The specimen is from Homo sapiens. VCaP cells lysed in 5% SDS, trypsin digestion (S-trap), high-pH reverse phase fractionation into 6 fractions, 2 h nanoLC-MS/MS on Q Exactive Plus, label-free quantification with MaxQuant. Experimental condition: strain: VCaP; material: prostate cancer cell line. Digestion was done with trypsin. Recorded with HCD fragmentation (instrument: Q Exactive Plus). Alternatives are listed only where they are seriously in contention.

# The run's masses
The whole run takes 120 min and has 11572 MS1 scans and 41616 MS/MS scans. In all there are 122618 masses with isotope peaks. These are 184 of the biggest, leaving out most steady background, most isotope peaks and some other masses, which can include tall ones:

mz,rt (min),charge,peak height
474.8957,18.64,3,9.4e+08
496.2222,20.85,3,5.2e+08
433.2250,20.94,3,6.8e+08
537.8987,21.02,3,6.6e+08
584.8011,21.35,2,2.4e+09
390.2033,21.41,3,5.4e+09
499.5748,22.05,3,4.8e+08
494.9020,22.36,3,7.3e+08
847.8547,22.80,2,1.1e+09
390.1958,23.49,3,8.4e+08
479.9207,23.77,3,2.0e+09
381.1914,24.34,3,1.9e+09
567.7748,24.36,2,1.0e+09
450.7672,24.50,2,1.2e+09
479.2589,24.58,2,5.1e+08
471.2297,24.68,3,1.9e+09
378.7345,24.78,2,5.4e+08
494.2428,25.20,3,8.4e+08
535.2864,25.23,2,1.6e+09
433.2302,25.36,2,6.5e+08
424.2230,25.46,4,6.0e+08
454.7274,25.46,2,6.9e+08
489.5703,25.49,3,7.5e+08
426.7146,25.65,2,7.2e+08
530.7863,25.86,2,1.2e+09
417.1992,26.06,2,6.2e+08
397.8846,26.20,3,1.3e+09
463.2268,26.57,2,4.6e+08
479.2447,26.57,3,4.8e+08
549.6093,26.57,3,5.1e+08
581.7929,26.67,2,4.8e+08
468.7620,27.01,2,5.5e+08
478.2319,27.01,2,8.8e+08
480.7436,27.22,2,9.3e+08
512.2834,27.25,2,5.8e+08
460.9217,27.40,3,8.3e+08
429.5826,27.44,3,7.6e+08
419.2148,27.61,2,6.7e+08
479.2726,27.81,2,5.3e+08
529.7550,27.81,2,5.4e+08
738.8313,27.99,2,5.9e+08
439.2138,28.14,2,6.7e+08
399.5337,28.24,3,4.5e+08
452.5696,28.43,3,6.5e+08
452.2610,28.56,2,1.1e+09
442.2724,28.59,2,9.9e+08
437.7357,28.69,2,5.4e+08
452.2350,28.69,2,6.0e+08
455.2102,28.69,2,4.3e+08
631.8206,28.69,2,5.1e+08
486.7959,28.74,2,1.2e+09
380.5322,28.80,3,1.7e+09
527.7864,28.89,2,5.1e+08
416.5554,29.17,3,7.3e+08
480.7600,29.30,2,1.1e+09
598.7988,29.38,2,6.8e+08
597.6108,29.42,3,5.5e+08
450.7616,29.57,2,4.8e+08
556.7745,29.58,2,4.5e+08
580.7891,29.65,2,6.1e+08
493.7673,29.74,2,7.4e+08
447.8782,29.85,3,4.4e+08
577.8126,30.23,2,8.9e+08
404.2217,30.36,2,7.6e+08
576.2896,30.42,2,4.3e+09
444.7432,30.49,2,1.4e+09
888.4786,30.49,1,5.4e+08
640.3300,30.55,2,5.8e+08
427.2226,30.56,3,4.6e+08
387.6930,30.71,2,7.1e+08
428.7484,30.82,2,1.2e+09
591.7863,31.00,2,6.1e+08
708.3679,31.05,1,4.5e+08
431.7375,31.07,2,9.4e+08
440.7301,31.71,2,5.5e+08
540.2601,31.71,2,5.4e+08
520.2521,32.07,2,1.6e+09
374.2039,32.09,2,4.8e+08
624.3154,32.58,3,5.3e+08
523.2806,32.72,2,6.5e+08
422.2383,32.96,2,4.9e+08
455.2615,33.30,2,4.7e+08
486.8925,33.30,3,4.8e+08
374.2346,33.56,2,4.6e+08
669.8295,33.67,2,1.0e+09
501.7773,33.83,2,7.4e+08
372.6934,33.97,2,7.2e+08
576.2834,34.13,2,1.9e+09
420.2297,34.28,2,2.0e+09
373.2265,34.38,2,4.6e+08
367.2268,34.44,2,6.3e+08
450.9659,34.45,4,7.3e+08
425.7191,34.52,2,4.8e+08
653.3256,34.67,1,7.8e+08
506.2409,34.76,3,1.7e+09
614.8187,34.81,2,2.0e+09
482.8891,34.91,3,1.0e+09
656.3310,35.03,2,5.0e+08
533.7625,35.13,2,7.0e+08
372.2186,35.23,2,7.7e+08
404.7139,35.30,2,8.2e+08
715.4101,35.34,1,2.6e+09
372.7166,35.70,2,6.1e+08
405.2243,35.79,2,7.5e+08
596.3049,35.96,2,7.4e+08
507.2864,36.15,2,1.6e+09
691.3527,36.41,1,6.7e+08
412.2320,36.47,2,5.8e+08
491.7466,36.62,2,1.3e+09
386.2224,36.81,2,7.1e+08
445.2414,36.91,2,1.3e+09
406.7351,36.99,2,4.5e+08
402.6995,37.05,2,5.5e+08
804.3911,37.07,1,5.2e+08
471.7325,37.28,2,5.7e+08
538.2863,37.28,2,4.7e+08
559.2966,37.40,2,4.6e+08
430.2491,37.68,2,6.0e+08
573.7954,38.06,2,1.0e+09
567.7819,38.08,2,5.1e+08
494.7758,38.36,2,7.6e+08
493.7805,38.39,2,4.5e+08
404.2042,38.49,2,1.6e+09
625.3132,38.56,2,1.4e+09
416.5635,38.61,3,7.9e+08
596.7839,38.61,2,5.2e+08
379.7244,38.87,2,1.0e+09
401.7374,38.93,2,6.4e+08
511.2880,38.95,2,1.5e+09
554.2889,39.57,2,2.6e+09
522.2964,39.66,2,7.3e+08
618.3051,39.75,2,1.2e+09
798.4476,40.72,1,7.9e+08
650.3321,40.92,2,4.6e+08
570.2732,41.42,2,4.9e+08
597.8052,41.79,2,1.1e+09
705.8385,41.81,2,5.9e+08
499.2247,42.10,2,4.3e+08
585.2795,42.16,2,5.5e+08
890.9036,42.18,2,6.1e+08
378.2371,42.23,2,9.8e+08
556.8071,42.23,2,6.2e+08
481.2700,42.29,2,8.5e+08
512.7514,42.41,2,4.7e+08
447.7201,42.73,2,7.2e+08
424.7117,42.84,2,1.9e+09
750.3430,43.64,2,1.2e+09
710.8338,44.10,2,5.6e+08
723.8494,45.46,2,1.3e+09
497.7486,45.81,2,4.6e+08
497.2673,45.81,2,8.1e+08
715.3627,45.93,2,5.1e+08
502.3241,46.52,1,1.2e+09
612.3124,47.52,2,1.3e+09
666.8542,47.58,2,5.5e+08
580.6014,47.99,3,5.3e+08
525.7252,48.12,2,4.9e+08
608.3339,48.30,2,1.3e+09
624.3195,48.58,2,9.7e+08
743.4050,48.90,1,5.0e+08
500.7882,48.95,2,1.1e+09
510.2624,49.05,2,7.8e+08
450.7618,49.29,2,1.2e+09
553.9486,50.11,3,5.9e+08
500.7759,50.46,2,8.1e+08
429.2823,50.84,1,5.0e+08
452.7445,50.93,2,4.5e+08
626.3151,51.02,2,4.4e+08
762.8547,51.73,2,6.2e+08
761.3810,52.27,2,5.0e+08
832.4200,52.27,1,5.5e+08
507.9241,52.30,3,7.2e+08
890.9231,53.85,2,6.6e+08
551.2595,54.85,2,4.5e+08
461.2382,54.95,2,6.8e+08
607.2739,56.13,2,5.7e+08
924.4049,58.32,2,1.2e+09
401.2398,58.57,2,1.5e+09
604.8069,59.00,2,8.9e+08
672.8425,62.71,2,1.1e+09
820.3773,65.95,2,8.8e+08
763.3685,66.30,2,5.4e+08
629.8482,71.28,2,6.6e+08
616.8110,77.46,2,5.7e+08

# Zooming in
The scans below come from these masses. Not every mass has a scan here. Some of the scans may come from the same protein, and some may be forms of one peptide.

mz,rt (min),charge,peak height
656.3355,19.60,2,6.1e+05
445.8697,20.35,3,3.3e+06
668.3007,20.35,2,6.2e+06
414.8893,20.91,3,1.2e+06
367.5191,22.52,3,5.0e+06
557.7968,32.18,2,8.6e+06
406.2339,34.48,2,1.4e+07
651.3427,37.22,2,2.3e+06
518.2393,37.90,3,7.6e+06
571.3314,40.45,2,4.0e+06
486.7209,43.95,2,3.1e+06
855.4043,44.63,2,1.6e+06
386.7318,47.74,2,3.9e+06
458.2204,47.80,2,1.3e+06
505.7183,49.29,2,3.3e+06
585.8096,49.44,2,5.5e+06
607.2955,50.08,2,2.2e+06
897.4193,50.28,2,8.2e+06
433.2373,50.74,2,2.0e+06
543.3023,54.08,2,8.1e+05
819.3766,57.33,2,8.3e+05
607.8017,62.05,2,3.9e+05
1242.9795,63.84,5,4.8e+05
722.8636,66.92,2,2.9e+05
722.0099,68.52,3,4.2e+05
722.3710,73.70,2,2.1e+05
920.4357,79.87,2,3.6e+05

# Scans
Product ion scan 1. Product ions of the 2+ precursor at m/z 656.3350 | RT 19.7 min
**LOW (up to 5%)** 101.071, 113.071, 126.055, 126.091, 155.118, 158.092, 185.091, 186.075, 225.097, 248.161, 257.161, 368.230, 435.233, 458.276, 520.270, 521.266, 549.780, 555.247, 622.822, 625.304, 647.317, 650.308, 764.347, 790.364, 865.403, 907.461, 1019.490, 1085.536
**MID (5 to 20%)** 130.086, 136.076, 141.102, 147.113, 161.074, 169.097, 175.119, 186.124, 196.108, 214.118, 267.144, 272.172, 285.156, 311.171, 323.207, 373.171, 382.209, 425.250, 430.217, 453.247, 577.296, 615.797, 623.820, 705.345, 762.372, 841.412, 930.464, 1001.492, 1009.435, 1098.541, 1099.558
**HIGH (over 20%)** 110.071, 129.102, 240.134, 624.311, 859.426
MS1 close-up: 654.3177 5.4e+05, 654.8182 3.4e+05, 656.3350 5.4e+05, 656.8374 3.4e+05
Annotation:
147.113	y1+ +K
248.161	y2+ +T
520.270	y5+ +NTG
577.296	y6+ +G
705.345	y8+ +GA
762.372	y9+ +G
859.426	y10+ +P
430.217	y10++
930.464	y11+ +A
1001.492	y12+ +A
1098.541	y13+ +P
549.780	y13++
214.118	b2+ +[Formyl]-GK
311.171	b3+ +P
382.209	b4+ +A
453.247	b5+ +A
129.102	y1-H2O+
130.086	y1-NH3+
841.412	y10-H2O+
196.108	b2-H2O+
435.233	b5-H2O+
647.317	b8-NH3+
186.124	a2+
425.250	a5+
141.102	int. PA-CO
169.097	int. PA
240.134	int. PAA
368.230	int. KPAA
Assignment: [Formyl]-GKPAAPGGAGNTGTK
ID confidence: 0.85

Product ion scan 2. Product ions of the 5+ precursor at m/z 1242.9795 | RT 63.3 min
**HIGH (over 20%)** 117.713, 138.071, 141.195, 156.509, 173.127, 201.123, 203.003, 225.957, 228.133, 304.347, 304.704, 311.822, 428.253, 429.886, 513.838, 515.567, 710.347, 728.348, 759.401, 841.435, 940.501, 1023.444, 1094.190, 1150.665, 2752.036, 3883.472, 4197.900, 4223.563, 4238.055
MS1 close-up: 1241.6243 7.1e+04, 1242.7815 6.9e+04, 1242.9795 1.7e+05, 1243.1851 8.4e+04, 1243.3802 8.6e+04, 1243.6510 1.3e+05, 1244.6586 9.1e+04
Annotation: no assignments
Assignment: no reliable match

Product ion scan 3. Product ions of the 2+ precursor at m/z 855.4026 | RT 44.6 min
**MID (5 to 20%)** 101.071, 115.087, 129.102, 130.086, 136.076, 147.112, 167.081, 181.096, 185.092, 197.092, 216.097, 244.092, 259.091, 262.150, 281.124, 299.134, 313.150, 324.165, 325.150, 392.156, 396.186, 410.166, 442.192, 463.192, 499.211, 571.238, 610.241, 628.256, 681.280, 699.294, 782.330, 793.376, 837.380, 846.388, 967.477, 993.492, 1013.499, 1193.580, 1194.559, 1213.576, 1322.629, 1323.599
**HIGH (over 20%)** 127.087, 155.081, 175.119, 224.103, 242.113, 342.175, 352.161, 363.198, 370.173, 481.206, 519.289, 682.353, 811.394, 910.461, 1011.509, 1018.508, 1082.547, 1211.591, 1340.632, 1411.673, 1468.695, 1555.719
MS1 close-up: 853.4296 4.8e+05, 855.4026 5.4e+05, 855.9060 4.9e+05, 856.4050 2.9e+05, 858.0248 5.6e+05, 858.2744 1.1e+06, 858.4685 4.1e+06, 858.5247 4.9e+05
Annotation:
175.119	y1+ +R
262.150	y2+ +S
363.198	y3+ +T
519.289	y5+ +GV
682.353	y6+ +Y
811.394	y7+ +E
910.461	y8+ +V
1011.509	y9+ +T
1082.547	y10+ +A
1211.591	y11+ +E
1340.632	y12+ +E
1411.673	y13+ +A
1468.695	y14+ +G
1555.719	y15+ +S
155.081	b2+ +GP
242.113	b3+ +S
299.134	b4+ +G
370.173	b5+ +A
499.211	b6+ +E
628.256	b7+ +E
699.294	b8+ +A
793.376	y7-H2O+
993.492	y9-H2O+
1193.580	y11-H2O+
1194.559	y11-NH3+
1322.629	y12-H2O+
1323.599	y12-NH3+
224.103	b3-H2O+
281.124	b4-H2O+
352.161	b5-H2O+
481.206	b6-H2O+
610.241	b7-H2O+
681.280	b8-H2O+
782.330	b9-H2O+
127.087	a2+
342.175	a5+
846.388	precursor-H2O++
167.081	int. PS-H2O
185.092	int. PS
216.097	int. SGA
259.091	int. EE
313.150	int. PSGA
442.192	int. PSGAE
571.238	int. PSGAEE
136.076	Y immonium
Assignment: GPSGAEEATVEYGVTSR
ID confidence: 0.99

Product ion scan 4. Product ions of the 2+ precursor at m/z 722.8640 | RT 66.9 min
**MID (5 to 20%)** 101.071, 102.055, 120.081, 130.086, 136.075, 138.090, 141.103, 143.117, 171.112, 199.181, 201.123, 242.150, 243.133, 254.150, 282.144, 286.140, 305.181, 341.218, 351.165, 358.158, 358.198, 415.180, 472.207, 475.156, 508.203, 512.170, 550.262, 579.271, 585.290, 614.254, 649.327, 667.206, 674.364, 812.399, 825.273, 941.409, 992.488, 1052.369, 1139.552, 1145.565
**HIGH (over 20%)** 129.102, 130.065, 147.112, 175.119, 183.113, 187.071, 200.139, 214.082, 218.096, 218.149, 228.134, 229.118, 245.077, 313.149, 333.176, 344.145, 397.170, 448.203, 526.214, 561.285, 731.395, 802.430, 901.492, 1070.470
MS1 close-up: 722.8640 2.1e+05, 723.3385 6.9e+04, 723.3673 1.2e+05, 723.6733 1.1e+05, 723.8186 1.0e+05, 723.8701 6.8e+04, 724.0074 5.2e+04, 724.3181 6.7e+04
Annotation:
147.112	y1+ +K
218.149	y2+ +A
333.176	y3+ +D
448.203	y4+ +N[Deamidated]
561.285	y5+ +I
674.364	y6+ +I
731.395	y7+ +G
802.430	y8+ +A
901.492	y9+ +V
1145.565	y11+ +DE
187.071	b2+ +EG
415.180	b4+ +LD
129.102	y1-H2O+
130.086	y1-NH3+
200.139	y2-H2O+
201.123	y2-NH3+
649.327	y13-H2O++
282.144	b3-H2O+
397.170	b4-H2O+
526.214	b5-H2O+
102.055	a1+
143.117	int. GL-CO
171.112	int. GL
228.134	int. VAG
229.118	int. LD
242.150	int. AGI
245.077	int. DE
286.140	int. GLD
341.218	int. VAGI
344.145	int. DEV
358.158	int. LDE
Assignment: EGLDEVAGIIN[Deamidated]DAK
ID confidence: 0.99

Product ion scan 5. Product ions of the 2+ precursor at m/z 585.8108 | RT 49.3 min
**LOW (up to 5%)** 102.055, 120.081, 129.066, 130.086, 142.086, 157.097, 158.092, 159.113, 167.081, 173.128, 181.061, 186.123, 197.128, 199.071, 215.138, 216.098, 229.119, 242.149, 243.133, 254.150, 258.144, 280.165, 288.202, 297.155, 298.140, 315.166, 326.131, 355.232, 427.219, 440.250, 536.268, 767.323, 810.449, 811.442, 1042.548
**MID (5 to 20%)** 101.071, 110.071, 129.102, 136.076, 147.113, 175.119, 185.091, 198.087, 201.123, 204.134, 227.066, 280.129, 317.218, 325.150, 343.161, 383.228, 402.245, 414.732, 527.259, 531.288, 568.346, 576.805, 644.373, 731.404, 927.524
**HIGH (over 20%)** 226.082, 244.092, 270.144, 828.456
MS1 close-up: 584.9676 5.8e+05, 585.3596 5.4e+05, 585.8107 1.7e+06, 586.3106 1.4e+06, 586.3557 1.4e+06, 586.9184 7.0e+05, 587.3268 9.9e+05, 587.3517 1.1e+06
Annotation:
175.119	y1+ +R
402.245	y4+ +GAV
531.288	y5+ +E
644.373	y6+ +L
731.404	y7+ +S
828.456	y8+ +P
414.732	y8++
927.524	y9+ +V
1042.548	y10+ +D
244.092	b2+ +QD
343.161	b3+ +V
158.092	y1-NH3+
810.449	y8-H2O+
226.082	b2-H2O+
227.066	b2-NH3+
325.150	b3-H2O+
326.131	b3-NH3+
101.071	a1+
216.098	a2+
315.166	a3+
576.805	precursor-H2O++
129.066	int. GA
157.097	int. PS-CO
167.081	int. PS-H2O
173.128	int. SL-CO
185.091	int. PS
197.128	int. VP
201.123	int. SL
215.138	int. LE-CO
243.133	int. LE
427.219	int. PSLE
102.055	E immonium
Assignment: QDVPSLEGAVR
ID confidence: 0.99

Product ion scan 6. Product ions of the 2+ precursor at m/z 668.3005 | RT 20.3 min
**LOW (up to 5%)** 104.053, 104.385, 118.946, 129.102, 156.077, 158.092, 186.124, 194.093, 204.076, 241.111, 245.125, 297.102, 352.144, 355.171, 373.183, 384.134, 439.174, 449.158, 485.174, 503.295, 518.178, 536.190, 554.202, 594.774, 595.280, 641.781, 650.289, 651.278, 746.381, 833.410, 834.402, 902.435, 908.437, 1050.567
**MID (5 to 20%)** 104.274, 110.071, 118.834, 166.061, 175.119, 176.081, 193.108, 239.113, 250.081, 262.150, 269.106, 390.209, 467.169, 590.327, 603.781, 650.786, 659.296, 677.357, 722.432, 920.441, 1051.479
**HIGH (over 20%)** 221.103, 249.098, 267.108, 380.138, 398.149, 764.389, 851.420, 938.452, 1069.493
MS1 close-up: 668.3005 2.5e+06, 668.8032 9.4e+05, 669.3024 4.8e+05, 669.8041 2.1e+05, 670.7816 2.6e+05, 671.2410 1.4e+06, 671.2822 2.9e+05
Annotation:
175.119	y1+ +R
262.150	y2+ +S
390.209	y3+ +Q
503.295	y4+ +L
590.327	y5+ +S
677.357	y6+ +S
764.389	y7+ +S
851.420	y8+ +S
938.452	y9+ +S
1069.493	y10+ +M
603.781	y11++ +H
267.108	b2+ +EH
398.149	b3+ +M
158.092	y1-NH3+
245.125	y2-NH3+
373.183	y3-NH3+
746.381	y7-H2O+
833.410	y8-H2O+
834.402	y8-NH3+
920.441	y9-H2O+
1051.479	y10-H2O+
594.774	y11-H2O++
249.098	b2-H2O+
380.138	b3-H2O+
467.169	b4-H2O+
554.202	b5-H2O+
239.113	a2+
659.296	precursor-H2O++
241.111	int. HM-CO
269.106	int. HM
104.053	M immonium
110.071	H immonium
595.280	y11-H2O++ isotope
Assignment: EHMSSSSSLQSR
ID confidence: 0.99

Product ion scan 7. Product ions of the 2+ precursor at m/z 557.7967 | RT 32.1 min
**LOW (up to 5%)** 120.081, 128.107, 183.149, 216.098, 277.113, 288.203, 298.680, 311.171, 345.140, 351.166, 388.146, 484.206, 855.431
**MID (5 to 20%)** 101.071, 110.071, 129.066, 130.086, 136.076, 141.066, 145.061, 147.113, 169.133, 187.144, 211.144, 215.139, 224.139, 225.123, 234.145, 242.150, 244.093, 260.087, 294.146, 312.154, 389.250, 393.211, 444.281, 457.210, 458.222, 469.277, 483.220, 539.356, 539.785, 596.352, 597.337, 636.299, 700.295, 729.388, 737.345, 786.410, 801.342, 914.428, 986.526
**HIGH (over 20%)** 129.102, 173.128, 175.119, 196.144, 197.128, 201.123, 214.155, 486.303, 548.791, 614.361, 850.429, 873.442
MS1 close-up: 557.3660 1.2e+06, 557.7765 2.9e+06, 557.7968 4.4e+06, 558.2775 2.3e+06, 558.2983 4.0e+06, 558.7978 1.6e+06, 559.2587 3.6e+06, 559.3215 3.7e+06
Annotation:
175.119	y1+ +R
288.203	y2+ +I
389.250	y3+ +T
486.303	y4+ +P
614.361	y5+ +Q
729.388	y6+ +D
786.410	y7+ +G
873.442	y8+ +S
986.526	y9+ +L
242.150	b2+ +QL
469.277	y4-NH3+
596.352	y5-H2O+
597.337	y5-NH3+
298.680	y5-H2O++
855.431	y8-H2O+
224.139	b2-H2O+
225.123	b2-NH3+
311.171	b3-H2O+
312.154	b3-NH3+
483.220	b5-H2O+
484.206	b5-NH3+
101.071	a1+
214.155	a2+
548.791	precursor-H2O++
145.061	int. SG
187.144	int. TI-CO
197.128	int. TI-H2O
215.139	int. TI
216.098	int. DQ-CO
244.093	int. DQ
260.087	int. SGD
388.146	int. SGDQ
Assignment: QLSGDQPTIR
ID confidence: 0.99
Another precursor seems to contribute: TVITNEYM[Oxidation]K, charge 2, m/z 557.78; its peaks: y1+ 147.113, b2+ 201.123, y2+ 294.146, y3+ 457.210, y5+ 700.295, y6+ 801.342, y7+ 914.428

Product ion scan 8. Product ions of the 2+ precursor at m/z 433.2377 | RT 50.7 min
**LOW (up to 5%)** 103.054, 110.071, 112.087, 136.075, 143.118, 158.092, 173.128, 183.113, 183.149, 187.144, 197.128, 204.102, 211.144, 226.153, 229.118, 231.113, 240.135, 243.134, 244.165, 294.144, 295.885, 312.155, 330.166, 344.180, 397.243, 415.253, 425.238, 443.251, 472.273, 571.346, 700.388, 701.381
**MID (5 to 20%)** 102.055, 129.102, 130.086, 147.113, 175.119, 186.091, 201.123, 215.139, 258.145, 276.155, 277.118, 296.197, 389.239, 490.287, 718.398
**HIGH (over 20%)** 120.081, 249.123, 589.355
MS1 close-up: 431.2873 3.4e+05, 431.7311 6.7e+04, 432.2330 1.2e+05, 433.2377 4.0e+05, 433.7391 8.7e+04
Annotation:
147.113	y1+ +K
276.155	y2+ +E
389.239	y3+ +L
490.287	y4+ +T
589.355	y5+ +V
718.398	y6+ +E
277.118	b2+ +FE
129.102	y1-H2O+
130.086	y1-NH3+
258.145	y2-H2O+
472.273	y4-H2O+
571.346	y5-H2O+
700.388	y6-H2O+
249.123	a2+
173.128	int. VT-CO
183.113	int. VT-H2O
187.144	int. TL-CO
197.128	int. TL-H2O
201.123	int. VT
215.139	int. TL
229.118	int. EV
243.134	int. LE
312.155	int. EVT-H2O
330.166	int. EVT
344.180	int. TLE
443.251	int. EVTL
102.055	E immonium
120.081	F immonium
Assignment: FEVTLEK
ID confidence: 0.99

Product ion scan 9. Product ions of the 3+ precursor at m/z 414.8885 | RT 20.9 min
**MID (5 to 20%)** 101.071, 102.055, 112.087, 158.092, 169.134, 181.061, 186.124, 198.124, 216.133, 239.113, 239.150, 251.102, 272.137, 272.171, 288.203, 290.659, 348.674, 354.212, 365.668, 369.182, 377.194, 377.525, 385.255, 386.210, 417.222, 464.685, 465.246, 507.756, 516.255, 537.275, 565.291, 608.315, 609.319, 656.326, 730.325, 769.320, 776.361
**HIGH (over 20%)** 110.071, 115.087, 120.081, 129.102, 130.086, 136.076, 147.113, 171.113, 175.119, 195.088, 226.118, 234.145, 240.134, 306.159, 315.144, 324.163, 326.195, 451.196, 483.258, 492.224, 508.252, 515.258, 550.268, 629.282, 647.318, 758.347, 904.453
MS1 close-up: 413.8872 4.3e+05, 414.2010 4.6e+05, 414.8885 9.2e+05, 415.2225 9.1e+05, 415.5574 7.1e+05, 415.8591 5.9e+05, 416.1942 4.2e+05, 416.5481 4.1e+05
Annotation:
147.113	y1+ +K
234.145	y2+ +S
451.196	y4+ +GC[Carbamidomethyl]
550.268	y5+ +V
647.318	y6+ +P
324.163	y6++
776.361	y7+ +E
904.453	y8+ +K
565.291	y10++ +PQ
377.194	y10+++
129.102	y1-H2O+
130.086	y1-NH3+
216.133	y2-H2O+
758.347	y7-H2O+
507.756	y9-H2O++
508.252	y9-NH3++
354.212	int. PQK
483.258	int. PQKE
101.071	Q immonium
102.055	E immonium
377.525	y10+++ isotope
Assignment: LPQKEPVGC[Carbamidomethyl]SK
ID confidence: 0.99

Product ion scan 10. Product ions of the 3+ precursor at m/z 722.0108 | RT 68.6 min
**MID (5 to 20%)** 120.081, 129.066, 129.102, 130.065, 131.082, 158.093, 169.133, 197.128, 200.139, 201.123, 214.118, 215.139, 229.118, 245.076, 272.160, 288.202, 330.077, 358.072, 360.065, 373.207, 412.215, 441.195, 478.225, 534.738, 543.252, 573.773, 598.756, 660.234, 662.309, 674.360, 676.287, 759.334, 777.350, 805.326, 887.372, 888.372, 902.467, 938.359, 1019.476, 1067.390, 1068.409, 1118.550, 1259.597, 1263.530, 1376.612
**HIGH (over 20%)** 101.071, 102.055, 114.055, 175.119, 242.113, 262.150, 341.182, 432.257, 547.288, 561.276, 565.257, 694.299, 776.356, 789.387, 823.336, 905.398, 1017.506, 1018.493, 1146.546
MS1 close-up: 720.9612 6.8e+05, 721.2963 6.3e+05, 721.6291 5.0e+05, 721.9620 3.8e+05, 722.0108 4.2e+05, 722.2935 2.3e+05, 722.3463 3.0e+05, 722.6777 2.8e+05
Annotation:
175.119	y1+ +R
432.257	y4+ +GTV
547.288	y5+ +N[Deamidated]
662.309	y6+ +D
776.356	y7+ +N
905.398	y8+ +E
1018.493	y9+ +I
561.276	b4+
674.360	b5+ +L
789.387	b6+ +D
902.467	b7+ +L
1017.506	b8+ +D
1146.546	b9+ +E
573.773	b9++
158.093	y1-NH3+
759.334	y7-NH3+
887.372	y8-H2O+
888.372	y8-NH3+
565.257	b9-NH3++
1118.550	a9+
201.123	int. TV
229.118	int. LD
245.076	int. DE
101.071	Q immonium
102.055	E immonium
120.081	F immonium
Assignment: REFQLDLDEIENDN[Deamidated]GTVR
ID confidence: 0.99

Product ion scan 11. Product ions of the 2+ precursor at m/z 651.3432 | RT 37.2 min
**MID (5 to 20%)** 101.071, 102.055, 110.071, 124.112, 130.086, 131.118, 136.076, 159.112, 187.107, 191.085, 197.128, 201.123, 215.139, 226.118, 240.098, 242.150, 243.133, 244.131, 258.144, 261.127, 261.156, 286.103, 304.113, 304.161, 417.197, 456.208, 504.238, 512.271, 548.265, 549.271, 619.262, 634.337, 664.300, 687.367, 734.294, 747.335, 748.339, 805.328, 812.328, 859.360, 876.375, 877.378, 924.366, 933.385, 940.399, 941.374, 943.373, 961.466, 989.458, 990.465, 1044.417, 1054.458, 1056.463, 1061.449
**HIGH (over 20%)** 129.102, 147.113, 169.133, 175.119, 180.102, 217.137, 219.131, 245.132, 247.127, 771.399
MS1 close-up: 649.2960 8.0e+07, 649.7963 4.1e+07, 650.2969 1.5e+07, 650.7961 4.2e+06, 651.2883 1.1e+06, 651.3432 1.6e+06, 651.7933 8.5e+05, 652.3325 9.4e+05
Annotation:
147.113	y1+ +K
634.337	y6+
771.399	y7+ +H
304.113	b3+ +SSE
417.197	b4+ +L
129.102	y1-H2O+
130.086	y1-NH3+
286.103	b3-H2O+
512.271	b5-H2O+
102.055	E immonium
110.071	H immonium
Assignment: SSELIHSGELTK selected as M+1
ID confidence: 0.90

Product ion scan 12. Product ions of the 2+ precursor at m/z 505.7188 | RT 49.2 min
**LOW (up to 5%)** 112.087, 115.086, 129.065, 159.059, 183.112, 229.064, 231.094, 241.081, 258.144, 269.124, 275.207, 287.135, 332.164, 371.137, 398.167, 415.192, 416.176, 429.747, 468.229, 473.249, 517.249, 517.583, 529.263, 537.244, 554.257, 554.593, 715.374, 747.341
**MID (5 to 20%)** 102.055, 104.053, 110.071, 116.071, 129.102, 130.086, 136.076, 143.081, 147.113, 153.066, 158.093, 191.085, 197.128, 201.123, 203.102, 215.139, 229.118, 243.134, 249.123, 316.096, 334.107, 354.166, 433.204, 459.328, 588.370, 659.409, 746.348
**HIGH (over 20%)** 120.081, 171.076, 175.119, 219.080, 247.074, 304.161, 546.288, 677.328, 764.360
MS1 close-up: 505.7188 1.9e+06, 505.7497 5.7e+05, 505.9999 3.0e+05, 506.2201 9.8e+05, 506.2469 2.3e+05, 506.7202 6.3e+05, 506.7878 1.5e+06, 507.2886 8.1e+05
Annotation:
175.119	y1+ +R
304.161	y2+ +E
433.204	y3+ +E
546.288	y4+ +L
677.328	y5+ +M
764.360	y6+ +S
247.074	b2+ +DM
334.107	b3+ +S
158.093	y1-NH3+
287.135	y2-NH3+
415.192	y3-H2O+
416.176	y3-NH3+
529.263	y4-NH3+
746.348	y6-H2O+
229.064	b2-H2O+
316.096	b3-H2O+
219.080	a2+
215.139	int. LE-CO
243.134	int. LE
332.164	int. SML
102.055	E immonium
104.053	M immonium
112.087	R-NH3 immonium
Assignment: DMSMLEER
ID confidence: 0.99

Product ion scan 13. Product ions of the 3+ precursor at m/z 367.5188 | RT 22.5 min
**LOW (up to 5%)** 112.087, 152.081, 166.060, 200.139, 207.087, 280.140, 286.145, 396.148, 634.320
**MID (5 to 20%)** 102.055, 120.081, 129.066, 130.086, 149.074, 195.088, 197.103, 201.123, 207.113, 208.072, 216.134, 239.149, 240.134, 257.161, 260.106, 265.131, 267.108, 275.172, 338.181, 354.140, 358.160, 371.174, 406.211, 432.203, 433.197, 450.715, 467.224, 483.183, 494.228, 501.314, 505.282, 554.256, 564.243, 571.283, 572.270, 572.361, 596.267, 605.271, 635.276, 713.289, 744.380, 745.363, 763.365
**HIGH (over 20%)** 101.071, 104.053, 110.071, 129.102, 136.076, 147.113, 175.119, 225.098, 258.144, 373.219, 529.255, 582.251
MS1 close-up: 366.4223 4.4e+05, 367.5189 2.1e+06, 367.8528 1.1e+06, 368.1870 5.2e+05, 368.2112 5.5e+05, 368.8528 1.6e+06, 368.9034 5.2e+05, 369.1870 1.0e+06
Annotation:
147.113	y1+ +K
275.172	y2+ +Q
406.211	y3+ +M
505.282	y4+ +V
634.320	y5+ +E
763.365	y6+ +E
450.715	y7++ +H
494.228	y8++ +S
201.123	b2+ +LS
338.181	b3+ +H
467.224	b4+ +E
596.267	b5+ +E
129.102	y1-H2O+
130.086	y1-NH3+
257.161	y2-H2O+
258.144	y2-NH3+
354.140	int. SHE
358.160	int. EEV
396.148	int. HEE
483.183	int. SHEE
101.071	Q immonium
102.055	E immonium
104.053	M immonium
110.071	H immonium
Assignment: LSHEEVMQK
ID confidence: 0.99

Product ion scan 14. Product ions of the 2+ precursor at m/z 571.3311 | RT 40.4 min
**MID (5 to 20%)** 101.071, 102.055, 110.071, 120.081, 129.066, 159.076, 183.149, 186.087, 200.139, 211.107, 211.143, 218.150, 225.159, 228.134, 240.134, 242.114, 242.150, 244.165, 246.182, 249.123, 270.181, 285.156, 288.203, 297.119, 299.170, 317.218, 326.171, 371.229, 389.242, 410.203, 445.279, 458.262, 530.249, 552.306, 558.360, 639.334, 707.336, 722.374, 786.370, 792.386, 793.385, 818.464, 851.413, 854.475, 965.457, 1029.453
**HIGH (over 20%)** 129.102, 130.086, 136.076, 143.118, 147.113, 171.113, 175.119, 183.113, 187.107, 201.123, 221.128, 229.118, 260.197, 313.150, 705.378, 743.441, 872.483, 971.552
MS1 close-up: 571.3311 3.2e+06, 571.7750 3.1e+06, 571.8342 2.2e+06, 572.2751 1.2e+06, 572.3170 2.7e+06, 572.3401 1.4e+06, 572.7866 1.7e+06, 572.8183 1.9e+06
Annotation:
147.113	y1+ +K
218.150	y2+ +A
317.218	y3+ +V
445.279	y4+ +Q
558.360	y5+ +L
743.441	y7+ +GQ
872.483	y8+ +E
971.552	y9+ +V
171.113	b2+ +AV
270.181	b3+ +V
129.102	y1-H2O+
130.086	y1-NH3+
200.139	y2-H2O+
201.123	y2-NH3+
854.475	y8-H2O+
143.118	a2+
186.087	int. GQ
211.107	int. VE-H2O
228.134	int. QV
229.118	int. VE
242.150	int. QL
299.170	int. GQL
101.071	Q immonium
102.055	E immonium
Assignment: AVVEGQLQVAK
ID confidence: 0.99

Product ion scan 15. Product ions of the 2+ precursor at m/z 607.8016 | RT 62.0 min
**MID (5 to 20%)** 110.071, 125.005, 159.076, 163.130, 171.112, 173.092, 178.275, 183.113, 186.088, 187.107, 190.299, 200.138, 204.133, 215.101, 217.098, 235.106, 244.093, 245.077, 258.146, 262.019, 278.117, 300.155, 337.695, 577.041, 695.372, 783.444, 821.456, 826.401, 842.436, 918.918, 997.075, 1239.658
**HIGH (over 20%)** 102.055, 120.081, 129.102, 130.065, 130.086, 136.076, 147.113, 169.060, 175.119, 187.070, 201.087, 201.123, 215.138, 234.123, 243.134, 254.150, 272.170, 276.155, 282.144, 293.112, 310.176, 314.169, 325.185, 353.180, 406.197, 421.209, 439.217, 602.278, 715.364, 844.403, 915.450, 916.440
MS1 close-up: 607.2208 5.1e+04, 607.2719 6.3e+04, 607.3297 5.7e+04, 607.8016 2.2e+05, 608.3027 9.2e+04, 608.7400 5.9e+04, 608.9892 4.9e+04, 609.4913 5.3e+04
Annotation:
147.113	y1+ +K
310.176	y2+ +Y
439.217	y3+ +E
602.278	y4+ +Y
715.364	y5+ +L
844.403	y6+ +E
915.450	y7+ +A
187.070	b2+ +EG
300.155	b3+ +L
129.102	y1-H2O+
130.086	y1-NH3+
421.209	y3-H2O+
826.401	y6-H2O+
169.060	b2-H2O+
282.144	b3-H2O+
353.180	b4-H2O+
102.055	a1+
159.076	a2+
171.112	int. GL
173.092	int. AE-CO
201.087	int. AE
215.138	int. EL-CO
243.134	int. EL
293.112	int. YE
314.169	int. LAE
406.197	int. ELY
136.076	Y immonium
Assignment: EGLAELYEYK
ID confidence: 0.99

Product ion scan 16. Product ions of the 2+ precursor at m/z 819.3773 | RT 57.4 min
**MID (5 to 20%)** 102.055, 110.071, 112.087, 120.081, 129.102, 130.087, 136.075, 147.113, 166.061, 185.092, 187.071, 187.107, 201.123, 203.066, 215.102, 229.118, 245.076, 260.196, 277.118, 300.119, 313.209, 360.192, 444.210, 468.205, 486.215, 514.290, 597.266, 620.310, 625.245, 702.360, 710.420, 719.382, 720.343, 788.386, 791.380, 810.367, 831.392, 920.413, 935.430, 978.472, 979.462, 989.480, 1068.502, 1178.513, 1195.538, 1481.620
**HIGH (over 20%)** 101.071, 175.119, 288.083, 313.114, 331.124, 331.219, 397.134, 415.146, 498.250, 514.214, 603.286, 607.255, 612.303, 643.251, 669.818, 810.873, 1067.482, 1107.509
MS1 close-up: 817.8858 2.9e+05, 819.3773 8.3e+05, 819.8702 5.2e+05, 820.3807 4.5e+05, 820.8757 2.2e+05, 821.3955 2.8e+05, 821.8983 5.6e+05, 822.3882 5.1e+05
Annotation:
175.119	y1+ +R
331.219	y2+ +R
620.310	y5+ +SSD
719.382	y6+ +V
498.250	y8++ +FE
612.303	y10++ +VE
669.818	y11++ +D
185.092	b2+ +[Formyl]-VG
300.119	b3+ +D
415.146	b4+ +D
514.214	b5+ +V
643.251	b6+ +E
313.209	y2-H2O+
603.286	y5-NH3+
831.392	y7-NH3+
978.472	y8-NH3+
1107.509	y9-NH3+
397.134	b4-H2O+
625.245	b6-H2O+
810.367	precursor-H2O++
187.107	int. VS
201.123	int. VE-CO
203.066	int. SD
215.102	int. DV
229.118	int. VE
277.118	int. EF
288.083	int. GDD
102.055	E immonium
112.087	R-NH3 immonium
120.081	F immonium
810.873	precursor-H2O++ isotope
Assignment: [Formyl]-VGDDVEFEVSSDRR
ID confidence: 0.90

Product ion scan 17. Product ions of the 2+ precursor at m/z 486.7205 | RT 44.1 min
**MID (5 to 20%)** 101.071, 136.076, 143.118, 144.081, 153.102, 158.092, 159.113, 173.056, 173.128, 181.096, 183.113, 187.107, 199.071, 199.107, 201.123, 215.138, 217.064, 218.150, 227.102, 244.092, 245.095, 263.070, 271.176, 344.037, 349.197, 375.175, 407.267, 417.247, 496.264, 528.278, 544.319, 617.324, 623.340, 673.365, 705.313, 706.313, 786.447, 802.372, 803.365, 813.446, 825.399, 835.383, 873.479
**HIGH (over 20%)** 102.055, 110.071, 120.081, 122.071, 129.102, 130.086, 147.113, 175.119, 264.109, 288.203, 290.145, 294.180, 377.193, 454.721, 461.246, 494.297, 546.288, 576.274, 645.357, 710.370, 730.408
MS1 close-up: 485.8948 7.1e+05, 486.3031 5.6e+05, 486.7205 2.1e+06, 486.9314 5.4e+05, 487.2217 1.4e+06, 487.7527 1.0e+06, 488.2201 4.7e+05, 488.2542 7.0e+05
Annotation:
147.113	y1+ +K
294.180	y2+ +F
407.267	y3+ +L
494.297	y4+ +S
623.340	y5+ +E
710.370	y6+ +S
825.399	y7+ +D
263.070	b2+ +M[Oxidation]D
129.102	y1-H2O+
130.086	y1-NH3+
199.071	b2-CH4SO+
454.721	precursor-CH4SO++
102.055	E immonium
120.081	F immonium
Assignment: M[Oxidation]DSESLFK
ID confidence: 0.99

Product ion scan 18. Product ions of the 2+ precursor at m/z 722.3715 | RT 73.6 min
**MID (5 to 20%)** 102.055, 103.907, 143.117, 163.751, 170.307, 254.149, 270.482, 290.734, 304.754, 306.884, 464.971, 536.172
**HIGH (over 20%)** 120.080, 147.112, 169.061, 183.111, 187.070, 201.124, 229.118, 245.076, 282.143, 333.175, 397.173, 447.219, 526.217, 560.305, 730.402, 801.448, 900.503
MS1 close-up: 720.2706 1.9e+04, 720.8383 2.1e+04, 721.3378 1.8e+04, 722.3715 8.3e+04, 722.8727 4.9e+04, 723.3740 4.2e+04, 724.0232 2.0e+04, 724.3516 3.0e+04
Relative to scan 4, this peptide measures about 0.99 Da lighter. Shared peaks include that scan's b2+, y1+ and y3+. Shifted by that mass: scan 4's y4+ to 447.219, y5+ to 560.305, y7+ to 730.402, y8+ to 801.448, y9+ to 900.503.
Annotation:
147.112	y1+ +K
333.175	y3+ +DA
447.219	y4+ +N
560.305	y5+ +I
730.402	y7+ +GI
801.448	y8+ +A
900.503	y9+ +V
187.070	b2+ +EG
201.124	y2-NH3+
169.061	b2-H2O+
282.143	b3-H2O+
397.173	b4-H2O+
526.217	b5-H2O+
102.055	a1+
229.118	int. LD
245.076	int. DE
Assignment: EGLDEVAGIINDAK
ID confidence: 0.99

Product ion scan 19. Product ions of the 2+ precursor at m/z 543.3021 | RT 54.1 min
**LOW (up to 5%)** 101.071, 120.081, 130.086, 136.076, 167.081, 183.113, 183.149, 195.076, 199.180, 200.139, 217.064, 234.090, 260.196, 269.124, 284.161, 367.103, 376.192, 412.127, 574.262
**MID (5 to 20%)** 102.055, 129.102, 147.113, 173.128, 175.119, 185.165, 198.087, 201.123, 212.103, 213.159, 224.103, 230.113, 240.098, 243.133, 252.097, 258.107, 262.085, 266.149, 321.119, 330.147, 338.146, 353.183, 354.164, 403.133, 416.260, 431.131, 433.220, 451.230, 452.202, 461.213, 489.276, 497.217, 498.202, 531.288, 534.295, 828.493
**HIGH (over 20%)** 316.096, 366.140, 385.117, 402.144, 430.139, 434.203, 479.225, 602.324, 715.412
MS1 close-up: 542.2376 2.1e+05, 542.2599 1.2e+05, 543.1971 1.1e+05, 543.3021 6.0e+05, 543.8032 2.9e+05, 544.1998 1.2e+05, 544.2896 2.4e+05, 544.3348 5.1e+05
Annotation:
175.119	y1+ +R
416.260	y3+ +IQ
531.288	y4+ +D
266.149	y4++
602.324	y5+ +A
715.412	y6+ +L
828.493	y7+ +L
258.107	b2+ +QE
240.098	b2-H2O+
353.183	b3-H2O+
354.164	b3-NH3+
101.071	a1+
230.113	a2+
534.295	precursor-H2O++
102.055	E immonium
Assignment: QELLADIQR
ID confidence: 0.99

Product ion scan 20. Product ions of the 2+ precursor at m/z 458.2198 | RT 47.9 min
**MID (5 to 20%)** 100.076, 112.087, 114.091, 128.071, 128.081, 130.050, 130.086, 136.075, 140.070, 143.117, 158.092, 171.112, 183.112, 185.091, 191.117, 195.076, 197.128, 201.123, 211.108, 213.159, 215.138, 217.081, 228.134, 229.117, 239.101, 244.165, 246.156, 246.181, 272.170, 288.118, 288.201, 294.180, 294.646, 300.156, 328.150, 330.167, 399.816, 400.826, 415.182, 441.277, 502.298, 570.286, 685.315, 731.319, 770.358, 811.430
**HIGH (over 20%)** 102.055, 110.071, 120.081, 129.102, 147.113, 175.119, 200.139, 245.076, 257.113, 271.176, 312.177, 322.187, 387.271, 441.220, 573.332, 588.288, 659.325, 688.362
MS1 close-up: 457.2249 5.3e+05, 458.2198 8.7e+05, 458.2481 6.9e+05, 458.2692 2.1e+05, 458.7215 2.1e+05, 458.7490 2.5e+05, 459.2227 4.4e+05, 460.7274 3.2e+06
Annotation:
175.119	y1+ +R
312.177	y2+ +H
441.220	y3+ +E
588.288	y4+ +F
294.646	y4++
659.325	y5+ +A
330.167	y5++
128.071	b1+ +[Formyl]-V
257.113	b2+ +E
328.150	b3+ +A
158.092	y1-NH3+
770.358	y6-H2O+
239.101	b2-H2O+
100.076	a1+
229.117	a2+
300.156	a3+
102.055	E immonium
110.071	H immonium
112.087	R-NH3 immonium
120.081	F immonium
Assignment: [Formyl]-VEAFEHR
ID confidence: 0.90

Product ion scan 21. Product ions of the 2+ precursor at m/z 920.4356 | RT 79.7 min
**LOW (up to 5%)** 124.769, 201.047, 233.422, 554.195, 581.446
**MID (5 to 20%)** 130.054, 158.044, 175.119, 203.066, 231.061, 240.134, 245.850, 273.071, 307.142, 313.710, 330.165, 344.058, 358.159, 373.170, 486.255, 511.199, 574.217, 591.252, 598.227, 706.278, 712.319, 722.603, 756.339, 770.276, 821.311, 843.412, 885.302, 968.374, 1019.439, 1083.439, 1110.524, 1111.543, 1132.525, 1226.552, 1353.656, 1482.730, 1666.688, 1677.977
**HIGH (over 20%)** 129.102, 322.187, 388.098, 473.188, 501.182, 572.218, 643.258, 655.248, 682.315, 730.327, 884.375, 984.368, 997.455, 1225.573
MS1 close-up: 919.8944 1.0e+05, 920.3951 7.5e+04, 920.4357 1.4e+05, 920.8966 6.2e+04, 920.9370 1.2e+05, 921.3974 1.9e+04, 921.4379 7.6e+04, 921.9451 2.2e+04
Annotation:
175.119	y1+ +R
322.187	y2+ +F
682.315	y6+
884.375	y8+ +SD
997.455	y9+ +I
1110.524	y10+ +I
1225.573	y11+ +D
1353.656	y12+ +K
1482.730	y13+ +E
358.159	b3+ +[Formyl]-TDL
730.327	b6+ +EKD
843.412	b7+ +I
712.319	b6-H2O+
330.165	a3+
373.170	int. EKD
486.255	int. DLEK
Assignment: [Formyl]-TDLEKDIISDTSGDFR
ID confidence: 0.80

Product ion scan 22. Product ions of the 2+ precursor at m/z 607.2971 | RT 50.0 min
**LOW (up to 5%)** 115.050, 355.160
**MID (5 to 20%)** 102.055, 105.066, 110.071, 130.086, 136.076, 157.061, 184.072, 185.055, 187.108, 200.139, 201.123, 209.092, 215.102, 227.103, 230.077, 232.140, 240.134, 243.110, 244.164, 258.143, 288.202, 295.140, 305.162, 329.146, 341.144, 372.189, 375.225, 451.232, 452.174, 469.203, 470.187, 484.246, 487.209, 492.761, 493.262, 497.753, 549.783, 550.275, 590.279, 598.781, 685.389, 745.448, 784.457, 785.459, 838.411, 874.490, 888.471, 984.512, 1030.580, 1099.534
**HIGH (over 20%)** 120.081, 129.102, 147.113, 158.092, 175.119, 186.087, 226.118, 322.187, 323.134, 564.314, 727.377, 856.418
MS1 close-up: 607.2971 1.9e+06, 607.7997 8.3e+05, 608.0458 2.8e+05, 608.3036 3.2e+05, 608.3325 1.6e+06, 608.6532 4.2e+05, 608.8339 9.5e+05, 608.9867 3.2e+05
Annotation:
175.119	y1+ +R
322.187	y2+ +F
451.232	y3+ +E
564.314	y4+ +L
727.377	y5+ +Y
856.418	y6+ +E
984.512	y7+ +K
492.761	y7++
1099.534	y8+ +N[Deamidated]
550.275	y8++
230.077	b2+ +NN[Deamidated]
487.209	b4+ +KE
158.092	y1-NH3+
305.162	y2-NH3+
838.411	y6-H2O+
484.246	y7-NH3++
341.144	b3-NH3+
469.203	b4-H2O+
470.187	b4-NH3+
598.781	precursor-NH3++
240.134	int. KE-H2O
258.143	int. KE
102.055	E immonium
120.081	F immonium
136.076	Y immonium
Assignment: NN[Deamidated]KEYLEFR
ID confidence: 0.75
Could also be: N[Deamidated]NKEYLEFR, 0.20

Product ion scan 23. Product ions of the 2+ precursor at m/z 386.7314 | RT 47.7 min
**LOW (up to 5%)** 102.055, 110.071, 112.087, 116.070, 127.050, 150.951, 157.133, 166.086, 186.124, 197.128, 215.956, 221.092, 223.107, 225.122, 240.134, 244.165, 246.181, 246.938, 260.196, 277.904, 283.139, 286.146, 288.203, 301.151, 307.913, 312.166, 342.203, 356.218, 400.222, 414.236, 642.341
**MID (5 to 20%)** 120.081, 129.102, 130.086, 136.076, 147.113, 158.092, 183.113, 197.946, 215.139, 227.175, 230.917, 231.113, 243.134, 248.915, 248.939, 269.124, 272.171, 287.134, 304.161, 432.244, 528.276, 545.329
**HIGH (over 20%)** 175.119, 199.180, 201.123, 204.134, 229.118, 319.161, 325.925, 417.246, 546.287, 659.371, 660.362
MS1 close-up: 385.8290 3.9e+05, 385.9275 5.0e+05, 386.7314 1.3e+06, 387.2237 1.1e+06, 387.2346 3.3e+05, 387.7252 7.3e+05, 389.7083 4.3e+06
Annotation:
147.113	y1+ +K
244.165	y2+ +P
432.244	y4+ +TS
546.287	y5+ +N
659.371	y6+ +L
227.175	b2+ +LL
129.102	y1-H2O+
130.086	y1-NH3+
414.236	y4-H2O+
528.276	y5-H2O+
642.341	y6-NH3+
199.180	a2+
Assignment: LLNTSPK
ID confidence: 0.85

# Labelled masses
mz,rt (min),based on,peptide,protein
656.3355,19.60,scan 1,[Formyl]-GKPAAPGGAGNTGTK,CKAP5
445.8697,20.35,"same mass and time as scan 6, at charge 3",EHMSSSSSLQSR,SAP130
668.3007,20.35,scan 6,EHMSSSSSLQSR,SAP130
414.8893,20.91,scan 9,LPQKEPVGC[Carbamidomethyl]SK,NHSL3
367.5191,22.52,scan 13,LSHEEVMQK,RMND1
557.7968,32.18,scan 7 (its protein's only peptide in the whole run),QLSGDQPTIR,TESC (rests on one peptide)
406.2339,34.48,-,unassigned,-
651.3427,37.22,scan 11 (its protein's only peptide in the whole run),SSELIHSGELTK selected as M+1,SPATA13 (rests on one peptide)
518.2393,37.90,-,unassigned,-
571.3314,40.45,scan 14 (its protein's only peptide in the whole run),AVVEGQLQVAK,C11orf68 (rests on one peptide)
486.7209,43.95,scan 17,M[Oxidation]DSESLFK,GMPPA
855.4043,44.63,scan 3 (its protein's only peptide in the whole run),GPSGAEEATVEYGVTSR,PLXNB3 (rests on one peptide)
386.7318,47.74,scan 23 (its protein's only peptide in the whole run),LLNTSPK,MTUS2 (rests on one peptide)
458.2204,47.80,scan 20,[Formyl]-VEAFEHR,MTREX
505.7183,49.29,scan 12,DMSMLEER,CKAP5
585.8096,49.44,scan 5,QDVPSLEGAVR,POFUT2
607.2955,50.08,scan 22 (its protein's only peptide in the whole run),NN[Deamidated]KEYLEFR (site uncertain),NIPSNAP1 (rests on one peptide)
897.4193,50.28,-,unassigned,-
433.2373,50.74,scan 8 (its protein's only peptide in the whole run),FEVTLEK,VPS39 (rests on one peptide)
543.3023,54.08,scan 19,QELLADIQR,CYTH1
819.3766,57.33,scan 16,[Formyl]-VGDDVEFEVSSDRR,CSDE1
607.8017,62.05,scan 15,EGLAELYEYK,CKAP5
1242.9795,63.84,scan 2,unassigned,-
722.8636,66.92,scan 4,EGLDEVAGIIN[Deamidated]DAK,CKAP5
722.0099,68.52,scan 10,REFQLDLDEIENDN[Deamidated]GTVR,CKAP5
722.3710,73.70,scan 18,EGLDEVAGIINDAK,CKAP5
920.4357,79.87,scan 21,[Formyl]-TDLEKDIISDTSGDFR (uncertain),"ANXA2 (or a close relative), if the peptide is right"

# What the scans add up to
- Scans 1, 4, 10, 12, 15 and 18: 5 peptides of Cytoskeleton-associated protein 5 (CKAP5, Q14008). These scans cover residues 558-572, 879-892, 1412-1419, 1482-1499 and 1848-1857 of its 2032 residues.